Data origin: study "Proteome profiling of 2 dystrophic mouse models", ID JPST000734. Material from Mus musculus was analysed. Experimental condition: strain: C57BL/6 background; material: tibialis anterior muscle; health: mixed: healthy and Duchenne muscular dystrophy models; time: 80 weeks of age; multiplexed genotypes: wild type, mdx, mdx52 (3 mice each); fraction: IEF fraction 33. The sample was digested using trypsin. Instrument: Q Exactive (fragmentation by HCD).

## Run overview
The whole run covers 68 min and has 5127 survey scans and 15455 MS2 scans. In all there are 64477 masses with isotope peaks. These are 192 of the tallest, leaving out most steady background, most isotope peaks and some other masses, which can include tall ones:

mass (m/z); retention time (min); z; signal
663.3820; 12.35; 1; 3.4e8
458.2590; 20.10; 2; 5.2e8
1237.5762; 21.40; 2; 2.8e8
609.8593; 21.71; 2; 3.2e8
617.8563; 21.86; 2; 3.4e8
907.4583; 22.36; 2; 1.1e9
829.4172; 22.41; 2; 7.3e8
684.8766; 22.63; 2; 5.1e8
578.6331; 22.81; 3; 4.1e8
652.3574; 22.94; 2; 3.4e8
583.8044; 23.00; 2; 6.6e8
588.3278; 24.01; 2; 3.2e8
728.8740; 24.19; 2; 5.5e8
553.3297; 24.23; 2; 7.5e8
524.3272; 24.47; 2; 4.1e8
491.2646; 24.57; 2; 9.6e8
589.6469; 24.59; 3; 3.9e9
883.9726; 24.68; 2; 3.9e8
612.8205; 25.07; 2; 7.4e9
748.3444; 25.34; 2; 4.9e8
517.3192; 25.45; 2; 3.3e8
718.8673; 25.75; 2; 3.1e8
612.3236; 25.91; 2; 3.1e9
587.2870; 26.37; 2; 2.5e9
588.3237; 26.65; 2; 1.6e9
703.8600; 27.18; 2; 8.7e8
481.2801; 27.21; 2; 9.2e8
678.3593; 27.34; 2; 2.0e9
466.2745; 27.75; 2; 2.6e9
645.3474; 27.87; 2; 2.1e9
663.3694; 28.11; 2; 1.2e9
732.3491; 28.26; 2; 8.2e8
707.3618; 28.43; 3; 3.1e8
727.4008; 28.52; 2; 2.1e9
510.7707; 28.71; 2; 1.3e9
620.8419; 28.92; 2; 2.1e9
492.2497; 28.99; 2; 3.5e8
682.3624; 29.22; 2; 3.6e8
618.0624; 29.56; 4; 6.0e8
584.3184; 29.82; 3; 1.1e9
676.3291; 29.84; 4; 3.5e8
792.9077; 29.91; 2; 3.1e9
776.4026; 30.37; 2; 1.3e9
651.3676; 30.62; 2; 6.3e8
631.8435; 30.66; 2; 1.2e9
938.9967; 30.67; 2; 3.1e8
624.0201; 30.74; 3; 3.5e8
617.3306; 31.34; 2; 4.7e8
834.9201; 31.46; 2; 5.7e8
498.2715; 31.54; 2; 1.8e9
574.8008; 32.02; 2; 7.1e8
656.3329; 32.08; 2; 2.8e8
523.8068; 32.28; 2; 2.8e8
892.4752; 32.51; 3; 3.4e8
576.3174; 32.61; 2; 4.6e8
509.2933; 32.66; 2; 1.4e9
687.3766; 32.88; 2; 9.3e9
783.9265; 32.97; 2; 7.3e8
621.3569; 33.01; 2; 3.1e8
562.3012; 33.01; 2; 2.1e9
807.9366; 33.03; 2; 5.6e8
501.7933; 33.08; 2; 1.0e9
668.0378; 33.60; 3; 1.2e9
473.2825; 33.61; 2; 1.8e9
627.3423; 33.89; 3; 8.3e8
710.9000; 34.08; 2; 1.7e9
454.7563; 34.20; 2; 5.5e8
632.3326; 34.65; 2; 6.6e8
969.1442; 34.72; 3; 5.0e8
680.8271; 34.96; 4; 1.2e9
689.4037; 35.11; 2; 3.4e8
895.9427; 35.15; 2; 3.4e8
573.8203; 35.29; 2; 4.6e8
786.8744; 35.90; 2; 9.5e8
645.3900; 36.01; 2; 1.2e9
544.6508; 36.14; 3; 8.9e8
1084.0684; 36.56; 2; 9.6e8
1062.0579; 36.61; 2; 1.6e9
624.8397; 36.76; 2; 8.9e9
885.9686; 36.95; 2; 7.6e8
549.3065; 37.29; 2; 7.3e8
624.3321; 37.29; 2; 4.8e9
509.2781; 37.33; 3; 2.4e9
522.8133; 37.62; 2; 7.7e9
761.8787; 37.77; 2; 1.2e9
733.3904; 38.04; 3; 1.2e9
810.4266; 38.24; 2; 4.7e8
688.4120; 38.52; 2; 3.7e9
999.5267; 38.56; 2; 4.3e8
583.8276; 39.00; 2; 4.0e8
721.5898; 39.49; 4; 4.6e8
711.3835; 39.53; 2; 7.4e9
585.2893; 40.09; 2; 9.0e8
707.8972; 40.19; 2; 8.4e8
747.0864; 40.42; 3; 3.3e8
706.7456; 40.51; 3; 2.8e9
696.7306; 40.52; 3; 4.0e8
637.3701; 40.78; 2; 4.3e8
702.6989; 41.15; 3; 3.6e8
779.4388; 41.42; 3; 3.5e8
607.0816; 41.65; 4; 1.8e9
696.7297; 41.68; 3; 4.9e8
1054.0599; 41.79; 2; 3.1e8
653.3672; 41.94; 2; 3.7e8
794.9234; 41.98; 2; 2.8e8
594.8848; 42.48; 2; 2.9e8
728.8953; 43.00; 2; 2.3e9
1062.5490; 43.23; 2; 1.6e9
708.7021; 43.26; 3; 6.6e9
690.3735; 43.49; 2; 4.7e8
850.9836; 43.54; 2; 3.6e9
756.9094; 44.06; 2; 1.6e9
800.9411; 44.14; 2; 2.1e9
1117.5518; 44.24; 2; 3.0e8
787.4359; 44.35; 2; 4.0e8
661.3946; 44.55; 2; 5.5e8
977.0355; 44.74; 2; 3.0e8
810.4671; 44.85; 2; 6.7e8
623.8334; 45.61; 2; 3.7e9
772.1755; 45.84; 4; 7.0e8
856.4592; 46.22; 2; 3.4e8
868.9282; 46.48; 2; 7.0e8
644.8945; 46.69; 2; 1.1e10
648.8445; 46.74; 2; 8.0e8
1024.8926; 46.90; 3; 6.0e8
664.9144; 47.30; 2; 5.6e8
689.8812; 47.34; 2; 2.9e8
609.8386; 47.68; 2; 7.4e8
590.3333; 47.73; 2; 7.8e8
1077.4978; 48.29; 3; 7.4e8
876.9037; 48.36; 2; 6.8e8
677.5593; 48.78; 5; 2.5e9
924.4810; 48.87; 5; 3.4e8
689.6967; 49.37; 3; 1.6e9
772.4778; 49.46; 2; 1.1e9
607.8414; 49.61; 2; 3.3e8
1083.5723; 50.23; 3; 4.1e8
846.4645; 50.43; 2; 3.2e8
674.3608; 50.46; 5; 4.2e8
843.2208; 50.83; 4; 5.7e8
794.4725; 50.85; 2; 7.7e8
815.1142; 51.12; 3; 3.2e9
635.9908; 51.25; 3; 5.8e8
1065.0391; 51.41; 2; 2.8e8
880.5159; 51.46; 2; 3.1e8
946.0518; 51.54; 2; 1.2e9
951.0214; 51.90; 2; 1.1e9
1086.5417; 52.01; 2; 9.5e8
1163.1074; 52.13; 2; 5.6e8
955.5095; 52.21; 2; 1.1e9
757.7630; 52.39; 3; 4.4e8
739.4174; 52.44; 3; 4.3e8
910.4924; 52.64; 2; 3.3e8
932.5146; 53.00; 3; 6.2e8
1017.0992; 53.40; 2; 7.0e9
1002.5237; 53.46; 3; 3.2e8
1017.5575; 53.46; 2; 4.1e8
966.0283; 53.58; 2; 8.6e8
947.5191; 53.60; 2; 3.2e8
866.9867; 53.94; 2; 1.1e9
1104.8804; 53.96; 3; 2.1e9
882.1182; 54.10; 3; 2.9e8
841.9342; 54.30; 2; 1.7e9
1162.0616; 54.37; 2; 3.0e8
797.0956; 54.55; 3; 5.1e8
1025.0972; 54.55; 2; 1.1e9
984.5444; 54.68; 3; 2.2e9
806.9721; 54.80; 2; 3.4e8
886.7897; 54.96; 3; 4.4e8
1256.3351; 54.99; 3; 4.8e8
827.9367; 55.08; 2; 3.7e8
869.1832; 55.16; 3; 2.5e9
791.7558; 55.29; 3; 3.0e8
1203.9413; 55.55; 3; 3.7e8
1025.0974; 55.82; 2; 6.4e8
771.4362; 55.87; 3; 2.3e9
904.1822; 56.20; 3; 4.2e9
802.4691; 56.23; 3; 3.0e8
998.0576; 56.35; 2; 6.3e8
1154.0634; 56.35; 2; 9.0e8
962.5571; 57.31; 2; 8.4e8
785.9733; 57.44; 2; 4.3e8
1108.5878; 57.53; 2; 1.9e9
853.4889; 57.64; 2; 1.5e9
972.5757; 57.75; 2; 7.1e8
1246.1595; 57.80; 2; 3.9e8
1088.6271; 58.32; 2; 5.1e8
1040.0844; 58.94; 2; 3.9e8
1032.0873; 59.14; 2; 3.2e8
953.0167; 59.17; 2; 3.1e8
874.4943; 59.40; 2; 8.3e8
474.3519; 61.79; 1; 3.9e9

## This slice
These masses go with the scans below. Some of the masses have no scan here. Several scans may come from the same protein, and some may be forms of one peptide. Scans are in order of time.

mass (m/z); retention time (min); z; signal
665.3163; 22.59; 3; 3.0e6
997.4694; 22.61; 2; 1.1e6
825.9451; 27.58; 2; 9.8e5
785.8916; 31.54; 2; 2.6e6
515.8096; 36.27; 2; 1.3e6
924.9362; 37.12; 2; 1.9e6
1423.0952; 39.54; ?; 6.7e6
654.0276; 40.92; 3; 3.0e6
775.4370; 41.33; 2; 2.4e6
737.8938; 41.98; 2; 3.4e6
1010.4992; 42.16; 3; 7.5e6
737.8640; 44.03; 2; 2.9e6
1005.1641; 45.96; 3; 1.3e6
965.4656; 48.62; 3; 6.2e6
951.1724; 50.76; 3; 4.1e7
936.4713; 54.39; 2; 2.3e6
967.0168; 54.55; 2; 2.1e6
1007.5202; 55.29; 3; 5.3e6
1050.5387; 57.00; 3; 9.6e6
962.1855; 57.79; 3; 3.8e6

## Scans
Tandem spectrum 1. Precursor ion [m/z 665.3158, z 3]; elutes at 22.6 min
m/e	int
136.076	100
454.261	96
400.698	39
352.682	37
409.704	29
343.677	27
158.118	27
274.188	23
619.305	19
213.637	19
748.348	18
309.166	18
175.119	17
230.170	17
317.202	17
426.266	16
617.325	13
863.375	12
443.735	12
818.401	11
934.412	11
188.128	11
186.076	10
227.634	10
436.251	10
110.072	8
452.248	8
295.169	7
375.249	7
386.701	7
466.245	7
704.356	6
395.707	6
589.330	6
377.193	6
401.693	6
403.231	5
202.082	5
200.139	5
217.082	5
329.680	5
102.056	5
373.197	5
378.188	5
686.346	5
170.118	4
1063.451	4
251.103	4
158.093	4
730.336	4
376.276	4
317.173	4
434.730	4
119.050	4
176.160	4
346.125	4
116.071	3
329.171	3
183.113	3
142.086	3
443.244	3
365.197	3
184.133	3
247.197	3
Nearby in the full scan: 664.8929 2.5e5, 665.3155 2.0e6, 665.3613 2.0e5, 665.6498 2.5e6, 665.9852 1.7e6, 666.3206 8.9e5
Candidate: (tmt)-SHYSNIEAN(deam)ESEEVR (prob. 99%)
Source protein: Calpain small subunit 1 (Capns1, O88456)
Peaks accounted for: 136.076 is imm(Y) | 454.261 is b(2) | 400.698 is b(5)-H2O 2+ | 352.682 is b(4) 2+ | 409.704 is b(5) 2+ | 343.677 is b(4)-H2O 2+ | 274.188 is y(2) | 619.305 is y(5) | 748.348 is y(6) | 309.166 is b(3) 2+ | 175.119 is y(1) | 230.170 is whole tag | 317.202 is b(1) | 426.266 is a(2) | 617.325 is b(3) | 863.375 is y(7) | 818.401 is b(5) | 934.412 is y(8) | 227.634 is b(2) 2+ | 436.251 is b(2)-H2O | 110.072 is imm(H) | 466.245 is b(6) 2+ | 704.356 is b(4) | 589.330 is a(3) | 403.231 is y(3) | 202.082 is internal-SN | 217.082 is internal-ES | 102.056 is imm(E) | 686.346 is b(4)-H2O | 1063.451 is y(9) | 251.103 is internal-YS | 158.093 is y(1)-NH3 | 730.336 is y(6)-H2O | 346.125 is internal-ESE

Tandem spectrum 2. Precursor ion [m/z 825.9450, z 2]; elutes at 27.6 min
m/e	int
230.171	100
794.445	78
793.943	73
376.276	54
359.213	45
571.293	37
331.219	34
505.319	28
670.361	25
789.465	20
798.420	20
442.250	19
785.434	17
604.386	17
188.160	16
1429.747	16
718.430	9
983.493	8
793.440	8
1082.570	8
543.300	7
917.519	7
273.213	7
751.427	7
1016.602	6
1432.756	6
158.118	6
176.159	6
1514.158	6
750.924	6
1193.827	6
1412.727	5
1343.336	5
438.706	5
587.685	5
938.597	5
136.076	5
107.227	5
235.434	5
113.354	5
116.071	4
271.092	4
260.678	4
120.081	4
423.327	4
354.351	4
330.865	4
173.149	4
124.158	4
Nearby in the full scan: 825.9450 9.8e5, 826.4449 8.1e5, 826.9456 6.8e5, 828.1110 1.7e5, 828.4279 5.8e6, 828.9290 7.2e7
Candidate: (tmt)-EM(ox)EVQANVEK(tmt) (prob. 99%)
Source protein: Plexin-A1 (Plxna1, P70206)
Peaks accounted for: 230.171 is whole tag | 794.445 is prec-CH4SO 2+ isotope | 793.943 is prec-CH4SO 2+ | 376.276 is y(1) | 359.213 is b(1) | 571.293 is b(3)-CH4SO | 331.219 is a(1) | 505.319 is y(2) | 670.361 is b(4)-CH4SO | 789.465 is y(5) | 798.420 is b(5)-CH4SO | 442.250 is b(2)-CH4SO | 604.386 is y(3) | 718.430 is y(4) | 983.493 is b(7)-CH4SO | 1082.570 is b(8)-CH4SO | 917.519 is y(6) | 1016.602 is y(7)

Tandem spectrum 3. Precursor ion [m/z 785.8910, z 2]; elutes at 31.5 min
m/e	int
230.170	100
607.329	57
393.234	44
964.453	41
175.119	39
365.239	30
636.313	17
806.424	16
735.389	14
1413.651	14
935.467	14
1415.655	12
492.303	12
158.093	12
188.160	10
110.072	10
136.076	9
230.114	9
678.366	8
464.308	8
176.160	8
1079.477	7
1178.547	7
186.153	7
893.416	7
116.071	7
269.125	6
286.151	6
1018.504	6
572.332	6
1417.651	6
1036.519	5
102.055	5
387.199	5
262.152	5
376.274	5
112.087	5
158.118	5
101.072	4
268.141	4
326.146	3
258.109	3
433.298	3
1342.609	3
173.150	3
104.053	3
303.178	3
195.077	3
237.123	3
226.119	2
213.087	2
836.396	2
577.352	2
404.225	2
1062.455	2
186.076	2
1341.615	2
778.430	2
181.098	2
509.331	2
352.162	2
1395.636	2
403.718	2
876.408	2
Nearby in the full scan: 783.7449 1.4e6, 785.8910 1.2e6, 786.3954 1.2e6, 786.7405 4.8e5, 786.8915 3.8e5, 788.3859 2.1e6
Candidate: (tmt)-YVDAGAETMTQR (prob. 99%)
Source protein: Adenylate kinase isoenzyme 1 (Ak1, Q9R0Y5)
Peaks accounted for: 230.170 is whole tag | 607.329 is b(3) | 393.234 is b(1) | 964.453 is y(9) | 175.119 is y(1) | 365.239 is a(1) | 636.313 is y(5) | 806.424 is b(6) | 735.389 is b(5) | 935.467 is b(7) | 492.303 is b(2) | 158.093 is y(1)-NH3 | 136.076 is imm(Y) | 230.114 is internal-TQ | 678.366 is b(4) | 464.308 is a(2) | 1079.477 is y(10) | 1178.547 is y(11) | 893.416 is y(8) | 286.151 is y(2)-NH3 | 1018.504 is b(8)-H2O | 1036.519 is b(8) | 102.055 is imm(E) | 387.199 is y(3)-NH3 | 112.087 is imm(R-NH3) | 101.072 is imm(Q) | 258.109 is internal-GAE | 104.053 is imm(M) | 303.178 is y(2) | 836.396 is y(7) | 404.225 is y(3) | 1062.455 is y(10)-NH3 | 778.430 is a(6)

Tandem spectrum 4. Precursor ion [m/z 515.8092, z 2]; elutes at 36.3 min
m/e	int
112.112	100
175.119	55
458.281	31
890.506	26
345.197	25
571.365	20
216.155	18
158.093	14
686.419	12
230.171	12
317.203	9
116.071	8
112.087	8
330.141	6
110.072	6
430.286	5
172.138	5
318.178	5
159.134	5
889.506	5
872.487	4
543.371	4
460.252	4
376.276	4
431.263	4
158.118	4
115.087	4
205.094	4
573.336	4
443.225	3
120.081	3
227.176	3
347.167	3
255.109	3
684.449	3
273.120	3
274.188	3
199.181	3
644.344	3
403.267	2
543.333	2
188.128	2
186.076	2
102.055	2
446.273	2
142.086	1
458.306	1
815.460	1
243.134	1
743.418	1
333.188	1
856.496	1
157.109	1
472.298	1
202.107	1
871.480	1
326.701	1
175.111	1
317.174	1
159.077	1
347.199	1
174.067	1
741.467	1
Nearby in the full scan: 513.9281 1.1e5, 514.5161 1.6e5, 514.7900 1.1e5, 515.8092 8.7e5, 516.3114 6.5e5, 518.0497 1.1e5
Candidate: (tmt)-DILLGDR (prob. 99%)
Source protein: Pejvakin (Pjvk, Q0ZLH2)
Peaks accounted for: 175.119 is y(1) | 458.281 is b(2) | 345.197 is b(1) | 571.365 is b(3) | 158.093 is y(1)-NH3 | 686.419 is y(6) | 230.171 is whole tag | 317.203 is a(1) | 112.087 is imm(R-NH3) | 330.141 is y(3)-NH3 | 430.286 is a(2) | 543.371 is a(3) | 460.252 is y(4) | 573.336 is y(5) | 443.225 is y(4)-NH3 | 227.176 is internal-IL | 347.167 is y(3) | 684.449 is b(4) | 273.120 is y(2)-NH3 | 199.181 is internal-IL-CO | 856.496 is b(6) | 157.109 is y(1)-H2O | 741.467 is b(5)

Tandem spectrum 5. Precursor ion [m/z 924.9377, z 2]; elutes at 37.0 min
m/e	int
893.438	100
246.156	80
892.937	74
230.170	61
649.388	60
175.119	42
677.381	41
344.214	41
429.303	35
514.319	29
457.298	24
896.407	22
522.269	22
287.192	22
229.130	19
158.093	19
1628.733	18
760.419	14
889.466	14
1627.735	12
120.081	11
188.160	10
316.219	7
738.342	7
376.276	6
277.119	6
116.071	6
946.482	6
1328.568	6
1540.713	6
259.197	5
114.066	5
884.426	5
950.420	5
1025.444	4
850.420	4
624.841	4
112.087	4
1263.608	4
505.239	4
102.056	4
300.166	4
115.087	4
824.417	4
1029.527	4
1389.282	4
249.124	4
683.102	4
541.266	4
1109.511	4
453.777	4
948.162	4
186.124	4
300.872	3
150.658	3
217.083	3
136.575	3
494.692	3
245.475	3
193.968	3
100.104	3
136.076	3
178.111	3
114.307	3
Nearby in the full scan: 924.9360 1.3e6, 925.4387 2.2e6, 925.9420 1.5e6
Candidate: (tmt)-GGLGYM(ox)EGTSEFEAR (prob. 99%)
Source protein: Tyrosine-protein kinase BAZ1B (Baz1b, Q9Z277)
Peaks accounted for: 893.438 is prec-CH4SO 2+ isotope | 246.156 is y(2) | 892.937 is prec-CH4SO 2+ | 230.170 is whole tag | 649.388 is a(5) | 175.119 is y(1) | 677.381 is b(5) | 344.214 is b(2) | 429.303 is a(3) | 514.319 is b(4) | 457.298 is b(3) | 896.407 is y(8) | 522.269 is y(4) | 287.192 is b(1) | 229.130 is y(2)-NH3 | 158.093 is y(1)-NH3 | 760.419 is b(6)-CH4SO | 889.466 is b(7)-CH4SO | 120.081 is imm(F) | 316.219 is a(2) | 738.342 is y(6) | 277.119 is internal-EF | 946.482 is b(8)-CH4SO | 1328.568 is y(12)-CH4SO | 259.197 is a(1) | 112.087 is imm(R-NH3) | 1263.608 is b(11)-CH4SO | 505.239 is y(4)-NH3 | 102.056 is imm(E) | 824.417 is b(6) | 249.124 is internal-EF-CO | 217.083 is internal-SE | 136.076 is imm(Y)

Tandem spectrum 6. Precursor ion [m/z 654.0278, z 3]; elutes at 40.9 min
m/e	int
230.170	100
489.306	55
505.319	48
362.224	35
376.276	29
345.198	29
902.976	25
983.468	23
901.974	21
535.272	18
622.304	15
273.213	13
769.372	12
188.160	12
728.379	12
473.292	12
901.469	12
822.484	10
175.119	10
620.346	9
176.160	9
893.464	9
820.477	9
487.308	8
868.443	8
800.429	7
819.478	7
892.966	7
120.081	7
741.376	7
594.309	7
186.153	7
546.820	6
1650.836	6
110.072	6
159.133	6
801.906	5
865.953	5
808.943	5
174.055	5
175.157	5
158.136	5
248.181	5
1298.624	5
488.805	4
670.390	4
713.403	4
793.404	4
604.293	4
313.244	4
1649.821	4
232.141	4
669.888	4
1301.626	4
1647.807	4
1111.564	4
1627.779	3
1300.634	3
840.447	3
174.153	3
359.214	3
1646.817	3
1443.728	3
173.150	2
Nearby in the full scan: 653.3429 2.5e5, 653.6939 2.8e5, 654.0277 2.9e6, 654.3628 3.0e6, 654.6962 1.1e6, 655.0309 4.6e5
Candidate: (tmt)-DW(kyn)SFVDK(tmt)DEK(tmt) (prob. 90%)
Source protein: Calpain-3 (Capn3, Q64691)
Peaks accounted for: 230.170 is whole tag | 489.306 is y(4) 2+ | 505.319 is y(2) | 376.276 is y(1) | 345.198 is b(1) | 983.468 is b(6) | 535.272 is b(2) | 622.304 is b(3) | 769.372 is b(4) | 728.379 is b(8) 2+ | 473.292 is internal-DK(tmt) | 620.346 is y(3) | 487.308 is y(2)-H2O | 868.443 is b(5) | 120.081 is imm(F) | 741.376 is a(4) | 594.309 is a(3) | 546.820 is y(5) 2+ | 670.390 is y(7) 2+ isotope | 713.403 is y(8) 2+ | 604.293 is b(3)-H2O | 669.888 is y(7) 2+ | 840.447 is a(5)

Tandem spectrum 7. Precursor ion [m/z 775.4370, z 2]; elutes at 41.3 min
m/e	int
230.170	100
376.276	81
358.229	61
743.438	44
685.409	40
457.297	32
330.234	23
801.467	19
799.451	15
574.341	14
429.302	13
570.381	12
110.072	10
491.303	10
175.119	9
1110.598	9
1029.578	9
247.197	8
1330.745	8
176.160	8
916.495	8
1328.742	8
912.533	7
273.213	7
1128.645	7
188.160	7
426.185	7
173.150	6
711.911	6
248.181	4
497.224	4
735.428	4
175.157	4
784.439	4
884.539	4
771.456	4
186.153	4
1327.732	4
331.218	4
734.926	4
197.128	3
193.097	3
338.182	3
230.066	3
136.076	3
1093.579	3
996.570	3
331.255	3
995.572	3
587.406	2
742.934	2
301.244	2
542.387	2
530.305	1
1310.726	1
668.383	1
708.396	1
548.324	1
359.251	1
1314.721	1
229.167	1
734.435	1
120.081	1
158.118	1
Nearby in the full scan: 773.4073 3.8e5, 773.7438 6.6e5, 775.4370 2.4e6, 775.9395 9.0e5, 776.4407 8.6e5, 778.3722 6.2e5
Candidate: (tmt)-QVLDNLM(ox)DK(tmt) (prob. 99%)
Source protein: Ras association (RalGDS/AF-6) and pleckstrin homology domains 1 (Raph1, F2Z3U3)
Peaks accounted for: 230.170 is whole tag | 376.276 is y(1) | 358.229 is b(1) | 743.438 is prec-CH4SO 2+ | 685.409 is b(4) | 457.297 is b(2) | 330.234 is a(1) | 801.467 is y(5)-CH4SO | 799.451 is b(5) | 574.341 is y(3)-CH4SO | 429.302 is a(2) | 570.381 is b(3) | 491.303 is y(2) | 1110.598 is b(8)-CH4SO | 1029.578 is y(7)-CH4SO | 916.495 is y(6)-CH4SO | 912.533 is b(6) | 1128.645 is y(8)-CH4SO | 884.539 is a(6) | 771.456 is a(5) | 1093.579 is y(7) | 996.570 is b(7)-CH4SO isotope | 995.572 is b(7)-CH4SO | 542.387 is a(3) | 668.383 is b(4)-NH3 | 359.251 is y(1)-NH3

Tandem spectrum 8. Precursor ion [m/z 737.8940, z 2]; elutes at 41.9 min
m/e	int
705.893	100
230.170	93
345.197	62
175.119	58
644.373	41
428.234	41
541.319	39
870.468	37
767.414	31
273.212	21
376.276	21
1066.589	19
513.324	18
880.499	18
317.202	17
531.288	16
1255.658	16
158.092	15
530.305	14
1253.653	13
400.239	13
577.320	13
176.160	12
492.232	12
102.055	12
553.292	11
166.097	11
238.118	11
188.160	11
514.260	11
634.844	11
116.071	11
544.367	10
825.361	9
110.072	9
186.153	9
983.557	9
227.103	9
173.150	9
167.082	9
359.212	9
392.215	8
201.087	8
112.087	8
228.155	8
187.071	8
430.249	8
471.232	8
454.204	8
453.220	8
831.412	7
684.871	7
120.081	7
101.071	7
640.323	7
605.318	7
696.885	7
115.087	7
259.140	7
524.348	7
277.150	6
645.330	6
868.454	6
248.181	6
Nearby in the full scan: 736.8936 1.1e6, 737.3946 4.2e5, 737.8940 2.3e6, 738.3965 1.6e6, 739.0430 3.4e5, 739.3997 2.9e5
Candidate: (tmt)-DM(ox)LPELPSATR (prob. 99%)
Source protein: Glutamyl-tRNA(Gln) amidotransferase subunit B, mitochondrial (Gatb, Q99JT1)
Peaks accounted for: 705.893 is prec-CH4SO 2+ | 230.170 is whole tag | 345.197 is b(1) | 175.119 is y(1) | 644.373 is y(6) | 428.234 is b(2)-CH4SO | 541.319 is b(3)-CH4SO | 870.468 is y(8) | 767.414 is b(5)-CH4SO | 1066.589 is y(10)-CH4SO | 880.499 is b(6)-CH4SO | 317.202 is a(1) | 531.288 is y(5) | 158.092 is y(1)-NH3 | 577.320 is a(3) | 492.232 is b(2) | 102.055 is imm(E) | 514.260 is y(5)-NH3 | 983.557 is y(9) | 112.087 is imm(R-NH3) | 831.412 is b(5) | 605.318 is b(3) | 259.140 is y(2)-NH3

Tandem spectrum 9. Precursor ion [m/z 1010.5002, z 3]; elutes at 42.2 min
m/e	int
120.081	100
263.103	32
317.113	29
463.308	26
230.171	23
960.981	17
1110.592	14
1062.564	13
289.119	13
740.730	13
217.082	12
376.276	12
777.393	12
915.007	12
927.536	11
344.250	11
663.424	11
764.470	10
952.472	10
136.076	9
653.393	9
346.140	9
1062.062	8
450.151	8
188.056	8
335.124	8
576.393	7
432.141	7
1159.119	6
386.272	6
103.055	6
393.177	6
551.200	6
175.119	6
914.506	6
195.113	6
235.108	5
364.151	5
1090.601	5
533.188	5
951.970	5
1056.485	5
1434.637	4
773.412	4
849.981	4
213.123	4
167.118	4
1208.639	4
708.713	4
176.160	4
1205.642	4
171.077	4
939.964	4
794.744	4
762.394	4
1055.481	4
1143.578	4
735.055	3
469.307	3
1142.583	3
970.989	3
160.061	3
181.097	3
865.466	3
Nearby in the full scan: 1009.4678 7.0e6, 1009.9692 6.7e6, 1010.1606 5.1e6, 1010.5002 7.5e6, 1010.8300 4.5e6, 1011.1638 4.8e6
Candidate: (tmt)-SFDTPPPPM(ox)DEK(succ)HNYYTSISK(tmt) at M+1 (prob. 25%); other (prob. 75%)
Source protein: Phosphoglycerate mutase 2 (Pgam2, O70250), if the peptide is right
Peaks accounted for: 120.081 is imm(F) | 463.308 is y(2) | 230.171 is whole tag | 376.276 is y(1) | 777.393 is b(5) | 927.536 is y(6) | 663.424 is y(4) | 764.470 is y(5) | 136.076 is imm(Y) | 346.140 is internal-FDT-H2O | 576.393 is y(3) | 364.151 is internal-FDT | 1090.601 is y(7)

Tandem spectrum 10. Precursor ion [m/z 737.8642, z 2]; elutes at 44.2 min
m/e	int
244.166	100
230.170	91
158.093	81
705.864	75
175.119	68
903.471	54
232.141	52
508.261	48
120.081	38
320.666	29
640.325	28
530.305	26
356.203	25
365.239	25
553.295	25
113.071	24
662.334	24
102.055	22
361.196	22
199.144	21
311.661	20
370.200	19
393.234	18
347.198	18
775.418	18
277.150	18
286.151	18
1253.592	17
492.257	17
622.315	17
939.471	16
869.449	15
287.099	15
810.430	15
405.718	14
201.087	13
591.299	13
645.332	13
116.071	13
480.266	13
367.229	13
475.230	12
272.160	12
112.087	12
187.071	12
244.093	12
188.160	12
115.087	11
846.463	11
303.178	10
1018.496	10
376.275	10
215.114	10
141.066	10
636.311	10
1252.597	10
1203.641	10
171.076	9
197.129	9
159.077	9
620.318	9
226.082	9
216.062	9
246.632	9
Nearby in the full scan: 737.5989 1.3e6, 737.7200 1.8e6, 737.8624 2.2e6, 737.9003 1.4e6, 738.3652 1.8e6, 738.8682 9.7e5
Candidate: (tmt)-YDM(ox)ALAGFEGR (prob. 95%)
Source protein: Kelch repeat and BTB domain-containing protein 13 (Kbtbd13, Q8C828)
Peaks accounted for: 230.170 is whole tag | 158.093 is y(1)-NH3 | 705.864 is prec-CH4SO 2+ | 175.119 is y(1) | 903.471 is y(9)-CH4SO | 232.141 is y(2) | 508.261 is b(2) | 120.081 is imm(F) | 365.239 is a(1) | 662.334 is b(4)-CH4SO | 102.055 is imm(E) | 393.234 is b(1) | 775.418 is b(5)-CH4SO | 591.299 is b(3)-CH4SO | 480.266 is a(2) | 475.230 is y(9)-H2O 2+ | 112.087 is imm(R-NH3) | 846.463 is b(6)-CH4SO | 1018.496 is y(10)-CH4SO | 215.114 is y(2)-NH3 | 636.311 is y(6)

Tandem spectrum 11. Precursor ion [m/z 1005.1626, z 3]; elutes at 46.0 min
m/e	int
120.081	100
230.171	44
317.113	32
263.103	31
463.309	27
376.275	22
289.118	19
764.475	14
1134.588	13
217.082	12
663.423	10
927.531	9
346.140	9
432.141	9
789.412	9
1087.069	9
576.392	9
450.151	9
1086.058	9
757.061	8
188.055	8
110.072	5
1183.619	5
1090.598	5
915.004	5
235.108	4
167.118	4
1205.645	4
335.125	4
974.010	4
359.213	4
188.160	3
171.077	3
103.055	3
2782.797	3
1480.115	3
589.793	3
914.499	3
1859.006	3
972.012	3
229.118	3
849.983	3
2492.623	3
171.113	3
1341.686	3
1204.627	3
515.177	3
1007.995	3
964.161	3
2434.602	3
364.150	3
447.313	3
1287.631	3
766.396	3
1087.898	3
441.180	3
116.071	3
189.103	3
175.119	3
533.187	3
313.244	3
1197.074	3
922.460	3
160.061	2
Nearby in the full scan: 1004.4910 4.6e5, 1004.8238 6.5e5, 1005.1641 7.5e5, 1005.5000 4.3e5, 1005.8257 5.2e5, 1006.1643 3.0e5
Candidate: (tmt)-SFDTPPPPMDEK(succ)HNYYTSISK(tmt) at M+1 (prob. 40%); other (prob. 60%)
Source protein: Phosphoglycerate mutase 2 (Pgam2, O70250), if the peptide is right
Peaks accounted for: 120.081 is imm(F) | 230.171 is whole tag | 463.309 is y(2) | 376.275 is y(1) | 764.475 is y(5) | 663.423 is y(4) | 927.531 is y(6) | 346.140 is internal-FDT-H2O | 576.392 is y(3) | 110.072 is imm(H) | 1090.598 is y(7) | 1341.686 is y(9) | 1204.627 is y(8) | 364.150 is internal-FDT | 441.180 is internal-PPMD

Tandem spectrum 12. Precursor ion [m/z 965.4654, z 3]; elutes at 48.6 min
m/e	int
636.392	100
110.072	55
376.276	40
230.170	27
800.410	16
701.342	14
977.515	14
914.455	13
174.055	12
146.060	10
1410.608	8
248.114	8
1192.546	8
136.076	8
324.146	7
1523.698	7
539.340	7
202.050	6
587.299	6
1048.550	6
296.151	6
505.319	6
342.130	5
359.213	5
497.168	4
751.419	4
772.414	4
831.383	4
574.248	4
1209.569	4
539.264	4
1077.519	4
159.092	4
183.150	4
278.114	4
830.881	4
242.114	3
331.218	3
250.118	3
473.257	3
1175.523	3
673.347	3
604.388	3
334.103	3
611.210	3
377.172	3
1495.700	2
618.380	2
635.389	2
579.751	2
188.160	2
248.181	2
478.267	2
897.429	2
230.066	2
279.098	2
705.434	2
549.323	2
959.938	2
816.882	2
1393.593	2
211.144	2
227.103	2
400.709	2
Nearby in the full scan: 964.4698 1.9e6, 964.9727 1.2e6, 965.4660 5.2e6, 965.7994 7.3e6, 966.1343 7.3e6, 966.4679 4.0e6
Candidate: (tmt)-ENNNVNYDW(diox)IHWAPEDPYK(tmt) (prob. 90%)
Source protein: 1,4-alpha-glucan-branching enzyme (Gbe1, Q9D6Y9)
Peaks accounted for: 636.392 is y(3) | 110.072 is imm(H) | 376.276 is y(1) | 230.170 is whole tag | 800.410 is b(5) | 701.342 is b(4) | 977.515 is y(6) | 914.455 is b(6) | 1410.608 is b(9) | 1192.546 is b(8) | 136.076 is imm(Y) | 324.146 is internal-HW | 1523.698 is b(10) | 539.340 is y(2) | 587.299 is b(3) | 1048.550 is y(7) | 296.151 is internal-HW-CO | 342.130 is internal-PED | 359.213 is b(1) | 497.168 is internal-YDW(diox) | 751.419 is y(4) | 772.414 is a(5) | 831.383 is b(11) 2+ isotope | 1077.519 is b(7) | 159.092 is imm(W) | 278.114 is internal-NY | 830.881 is b(11) 2+ | 331.218 is a(1) | 250.118 is internal-NY-CO | 473.257 is b(2) | 1175.523 is b(8)-NH3 | 673.347 is a(4) | 334.103 is internal-DW(diox) | 611.210 is internal-NYDW(diox) | 1495.700 is a(10) | 618.380 is y(3)-H2O | 897.429 is b(6)-NH3 | 279.098 is internal-YD | 1393.593 is b(9)-NH3 | 227.103 is internal-PE

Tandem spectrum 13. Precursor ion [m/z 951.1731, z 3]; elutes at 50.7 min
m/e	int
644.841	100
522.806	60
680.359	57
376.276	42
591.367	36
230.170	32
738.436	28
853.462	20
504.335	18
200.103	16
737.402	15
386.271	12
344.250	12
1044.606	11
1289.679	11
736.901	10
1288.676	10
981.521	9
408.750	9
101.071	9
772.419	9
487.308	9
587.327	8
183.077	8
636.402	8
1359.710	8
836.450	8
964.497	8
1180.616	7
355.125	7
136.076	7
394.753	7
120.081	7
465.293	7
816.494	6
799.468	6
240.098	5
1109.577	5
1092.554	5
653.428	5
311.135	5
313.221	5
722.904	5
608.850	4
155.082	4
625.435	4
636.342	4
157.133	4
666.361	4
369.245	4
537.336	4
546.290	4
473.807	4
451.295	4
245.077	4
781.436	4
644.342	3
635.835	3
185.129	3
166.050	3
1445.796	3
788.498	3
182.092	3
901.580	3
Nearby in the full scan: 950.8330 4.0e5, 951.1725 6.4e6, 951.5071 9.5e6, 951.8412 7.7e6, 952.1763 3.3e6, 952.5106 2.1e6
Candidate: (tmt)-RPAVYIDEDALAQAQQDFSQK(tmt) (prob. 99%)
Source protein: Laforin (Epm2a, Q9WUA5)
Peaks accounted for: 644.841 is b(9) 2+ | 522.806 is b(7) 2+ | 680.359 is b(10) 2+ | 376.276 is y(1) | 591.367 is y(3) | 230.170 is whole tag | 738.436 is y(4) | 853.462 is y(5) | 504.335 is y(2) | 200.103 is internal-AQ | 737.402 is b(11) 2+ isotope | 386.271 is b(1) | 1044.606 is b(7) | 1289.679 is b(9) isotope | 736.901 is b(11) 2+ | 1288.676 is b(9) | 981.521 is y(6) | 408.750 is b(5) 2+ | 101.071 is imm(Q) | 772.419 is b(12) 2+ | 487.308 is y(2)-NH3 | 587.327 is b(8) 2+ | 636.402 is b(4)-NH3 | 1359.710 is b(10) | 836.450 is b(13) 2+ | 964.497 is y(6)-NH3 | 1180.616 is y(8) | 136.076 is imm(Y) | 120.081 is imm(F) | 465.293 is b(6) 2+ | 816.494 is b(5) | 799.468 is b(5)-NH3 | 1109.577 is y(7) | 1092.554 is y(7)-NH3 | 653.428 is b(4) | 625.435 is a(4) | 636.342 is b(9)-H2O 2+ isotope | 157.133 is internal-AL-CO | 537.336 is b(3)-NH3 | 546.290 is y(7)-H2O 2+ | 245.077 is internal-DE | 635.835 is b(9)-H2O 2+ | 185.129 is internal-AL | 788.498 is a(5)

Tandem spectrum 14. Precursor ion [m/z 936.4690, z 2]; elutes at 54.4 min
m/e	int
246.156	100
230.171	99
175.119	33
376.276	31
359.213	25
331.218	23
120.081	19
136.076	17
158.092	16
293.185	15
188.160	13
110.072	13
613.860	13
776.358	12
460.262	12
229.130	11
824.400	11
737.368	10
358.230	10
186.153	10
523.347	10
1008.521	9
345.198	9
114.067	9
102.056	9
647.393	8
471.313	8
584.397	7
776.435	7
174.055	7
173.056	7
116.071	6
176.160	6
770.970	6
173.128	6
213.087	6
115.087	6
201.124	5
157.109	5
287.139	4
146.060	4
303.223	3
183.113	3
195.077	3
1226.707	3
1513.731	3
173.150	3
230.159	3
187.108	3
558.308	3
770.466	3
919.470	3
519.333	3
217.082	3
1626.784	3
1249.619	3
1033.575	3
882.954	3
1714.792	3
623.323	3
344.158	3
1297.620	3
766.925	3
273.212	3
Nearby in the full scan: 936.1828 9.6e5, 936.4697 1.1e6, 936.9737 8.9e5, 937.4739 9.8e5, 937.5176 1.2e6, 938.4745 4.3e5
Candidate: (tmt)-ETYNSLAAW(diox)LTDAR (prob. 90%)
Source protein: Ras-related protein Rab-4B (Rab4b, Q91ZR1)
Peaks accounted for: 246.156 is y(2) | 230.171 is whole tag | 175.119 is y(1) | 359.213 is b(1) | 331.218 is a(1) | 136.076 is imm(Y) | 158.092 is y(1)-NH3 | 776.358 is y(6)-NH3 | 460.262 is b(2) | 229.130 is y(2)-NH3 | 824.400 is b(5) | 737.368 is b(4) | 1008.521 is b(7) | 102.056 is imm(E) | 173.128 is internal-SL-CO | 201.124 is internal-SL | 157.109 is y(1)-H2O | 183.113 is internal-SL-H2O | 1513.731 is y(13) | 919.470 is b(6)-H2O | 217.082 is internal-TD | 1626.784 is b(12) | 1249.619 is y(11) | 623.323 is b(3) | 344.158 is y(3)-NH3 | 1297.620 is b(9)

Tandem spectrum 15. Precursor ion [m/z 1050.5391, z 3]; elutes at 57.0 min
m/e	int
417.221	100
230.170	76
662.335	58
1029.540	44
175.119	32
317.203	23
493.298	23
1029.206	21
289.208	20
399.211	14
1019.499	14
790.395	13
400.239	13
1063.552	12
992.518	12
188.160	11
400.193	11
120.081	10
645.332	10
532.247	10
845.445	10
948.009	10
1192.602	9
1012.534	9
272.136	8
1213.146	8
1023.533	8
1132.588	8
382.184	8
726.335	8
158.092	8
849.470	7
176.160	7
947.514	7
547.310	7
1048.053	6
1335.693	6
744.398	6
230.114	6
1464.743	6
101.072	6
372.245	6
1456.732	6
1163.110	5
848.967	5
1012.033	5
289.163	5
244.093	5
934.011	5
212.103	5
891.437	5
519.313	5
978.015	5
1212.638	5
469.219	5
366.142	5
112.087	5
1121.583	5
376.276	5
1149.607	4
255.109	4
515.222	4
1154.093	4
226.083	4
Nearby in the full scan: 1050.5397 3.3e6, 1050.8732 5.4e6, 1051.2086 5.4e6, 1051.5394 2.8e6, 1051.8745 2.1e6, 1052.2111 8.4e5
Candidate: (tmt)-SM(ox)FDQTQIQEFK(tmt)EAFTVIDQNR (prob. 99%)
Source protein: Myosin regulatory light chain 11 (Myl11, P97457)
Peaks accounted for: 417.221 is y(3) | 230.170 is whole tag | 662.335 is b(4)-CH4SO | 1029.540 is prec-CH4SO 3+ isotope | 175.119 is y(1) | 317.203 is b(1) | 1029.206 is prec-CH4SO 3+ | 289.208 is a(1) | 399.211 is y(3)-H2O | 1019.499 is b(7)-CH4SO | 790.395 is b(5)-CH4SO | 400.239 is b(2)-CH4SO | 1063.552 is y(9) | 992.518 is y(8) | 400.193 is y(3)-NH3 | 120.081 is imm(F) | 645.332 is y(5) | 532.247 is y(4) | 845.445 is y(7) | 1192.602 is y(10) | 272.136 is y(2)-NH3 | 1213.146 is y(18) 2+ isotope | 1132.588 is b(8)-CH4SO | 726.335 is b(4) | 158.092 is y(1)-NH3 | 849.470 is y(12) 2+ isotope | 547.310 is b(3)-CH4SO | 744.398 is y(6) | 101.072 is imm(Q) | 848.967 is y(12) 2+ | 289.163 is y(2) | 891.437 is b(6)-CH4SO | 1212.638 is y(18) 2+ | 112.087 is imm(R-NH3) | 515.222 is y(4)-NH3

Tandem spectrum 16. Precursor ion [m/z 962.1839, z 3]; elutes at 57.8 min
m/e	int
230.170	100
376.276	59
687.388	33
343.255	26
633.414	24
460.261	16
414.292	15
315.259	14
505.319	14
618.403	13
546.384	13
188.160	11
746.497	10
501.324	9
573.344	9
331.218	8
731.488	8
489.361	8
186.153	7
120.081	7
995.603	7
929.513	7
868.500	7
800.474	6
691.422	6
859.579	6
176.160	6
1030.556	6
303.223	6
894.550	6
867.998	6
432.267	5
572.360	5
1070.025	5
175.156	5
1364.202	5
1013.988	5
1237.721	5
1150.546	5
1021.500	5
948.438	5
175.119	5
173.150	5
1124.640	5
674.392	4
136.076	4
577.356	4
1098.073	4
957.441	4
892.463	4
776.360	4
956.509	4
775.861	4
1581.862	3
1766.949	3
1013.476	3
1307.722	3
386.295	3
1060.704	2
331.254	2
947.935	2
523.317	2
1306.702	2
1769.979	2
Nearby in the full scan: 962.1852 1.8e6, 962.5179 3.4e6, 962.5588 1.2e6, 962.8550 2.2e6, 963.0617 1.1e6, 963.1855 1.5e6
Candidate: (tmt)-TELTW(diox)EEERDFGASLLLSGLK(tmt) (prob. 90%)
Source protein: Small ribosomal subunit protein mS27 (Mrps27, Q8BK72)
Peaks accounted for: 230.170 is whole tag | 376.276 is y(1) | 633.414 is y(4) | 460.261 is b(2) | 546.384 is y(3) | 746.497 is y(5) | 573.344 is b(3) | 331.218 is b(1) | 489.361 is y(2) | 120.081 is imm(F) | 868.500 is y(14) 2+ isotope | 859.579 is y(6) | 303.223 is a(1) | 867.998 is y(14) 2+ | 432.267 is a(2) | 1070.025 is b(16) 2+ | 1150.546 is b(7) | 1021.500 is b(6) | 948.438 is b(14)-NH3 2+ | 674.392 is b(4) | 892.463 is b(5) | 776.360 is b(10) 2+ isotope | 956.509 is prec-NH3 3+ | 775.861 is b(10) 2+ | 1013.476 is b(15) 2+ | 947.935 is b(14)-H2O 2+

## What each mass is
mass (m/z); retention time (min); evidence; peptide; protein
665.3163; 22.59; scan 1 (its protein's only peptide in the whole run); (tmt)-SHYSNIEAN(deam)ESEEVR; Capns1 (rests on one peptide)
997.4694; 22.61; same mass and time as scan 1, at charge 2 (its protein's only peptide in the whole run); (tmt)-SHYSNIEAN(deam)ESEEVR; Capns1 (rests on one peptide)
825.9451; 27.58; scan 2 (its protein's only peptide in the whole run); (tmt)-EM(ox)EVQANVEK(tmt); Plxna1 (rests on one peptide)
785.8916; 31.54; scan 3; (tmt)-YVDAGAETMTQR; Ak1
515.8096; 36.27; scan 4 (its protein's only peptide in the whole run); (tmt)-DILLGDR; Pjvk (rests on one peptide)
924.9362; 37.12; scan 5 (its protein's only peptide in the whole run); (tmt)-GGLGYM(ox)EGTSEFEAR; Baz1b (rests on one peptide)
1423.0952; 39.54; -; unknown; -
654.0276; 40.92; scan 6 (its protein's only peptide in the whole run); (tmt)-DW(kyn)SFVDK(tmt)DEK(tmt); Capn3 (rests on one peptide)
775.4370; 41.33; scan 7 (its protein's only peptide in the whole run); (tmt)-QVLDNLM(ox)DK(tmt); Raph1 (rests on one peptide)
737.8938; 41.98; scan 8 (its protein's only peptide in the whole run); (tmt)-DM(ox)LPELPSATR; Gatb (rests on one peptide)
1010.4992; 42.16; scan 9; (tmt)-SFDTPPPPM(ox)DEK(succ)HNYYTSISK(tmt) at M+1 (only a guess); Pgam2, if the peptide is right
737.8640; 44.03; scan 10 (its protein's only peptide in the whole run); (tmt)-YDM(ox)ALAGFEGR; Kbtbd13 (rests on one peptide)
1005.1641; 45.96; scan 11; (tmt)-SFDTPPPPMDEK(succ)HNYYTSISK(tmt) at M+1 (only a guess); Pgam2, if the peptide is right
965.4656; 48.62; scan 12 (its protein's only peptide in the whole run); (tmt)-ENNNVNYDW(diox)IHWAPEDPYK(tmt); Gbe1 (rests on one peptide)
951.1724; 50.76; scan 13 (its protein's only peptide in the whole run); (tmt)-RPAVYIDEDALAQAQQDFSQK(tmt); Epm2a (rests on one peptide)
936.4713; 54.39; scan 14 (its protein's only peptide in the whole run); (tmt)-ETYNSLAAW(diox)LTDAR; Rab4b (rests on one peptide)
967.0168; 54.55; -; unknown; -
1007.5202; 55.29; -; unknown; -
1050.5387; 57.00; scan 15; (tmt)-SM(ox)FDQTQIQEFK(tmt)EAFTVIDQNR; Myl11
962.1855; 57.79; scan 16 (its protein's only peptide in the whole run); (tmt)-TELTW(diox)EEERDFGASLLLSGLK(tmt); Mrps27 (rests on one peptide)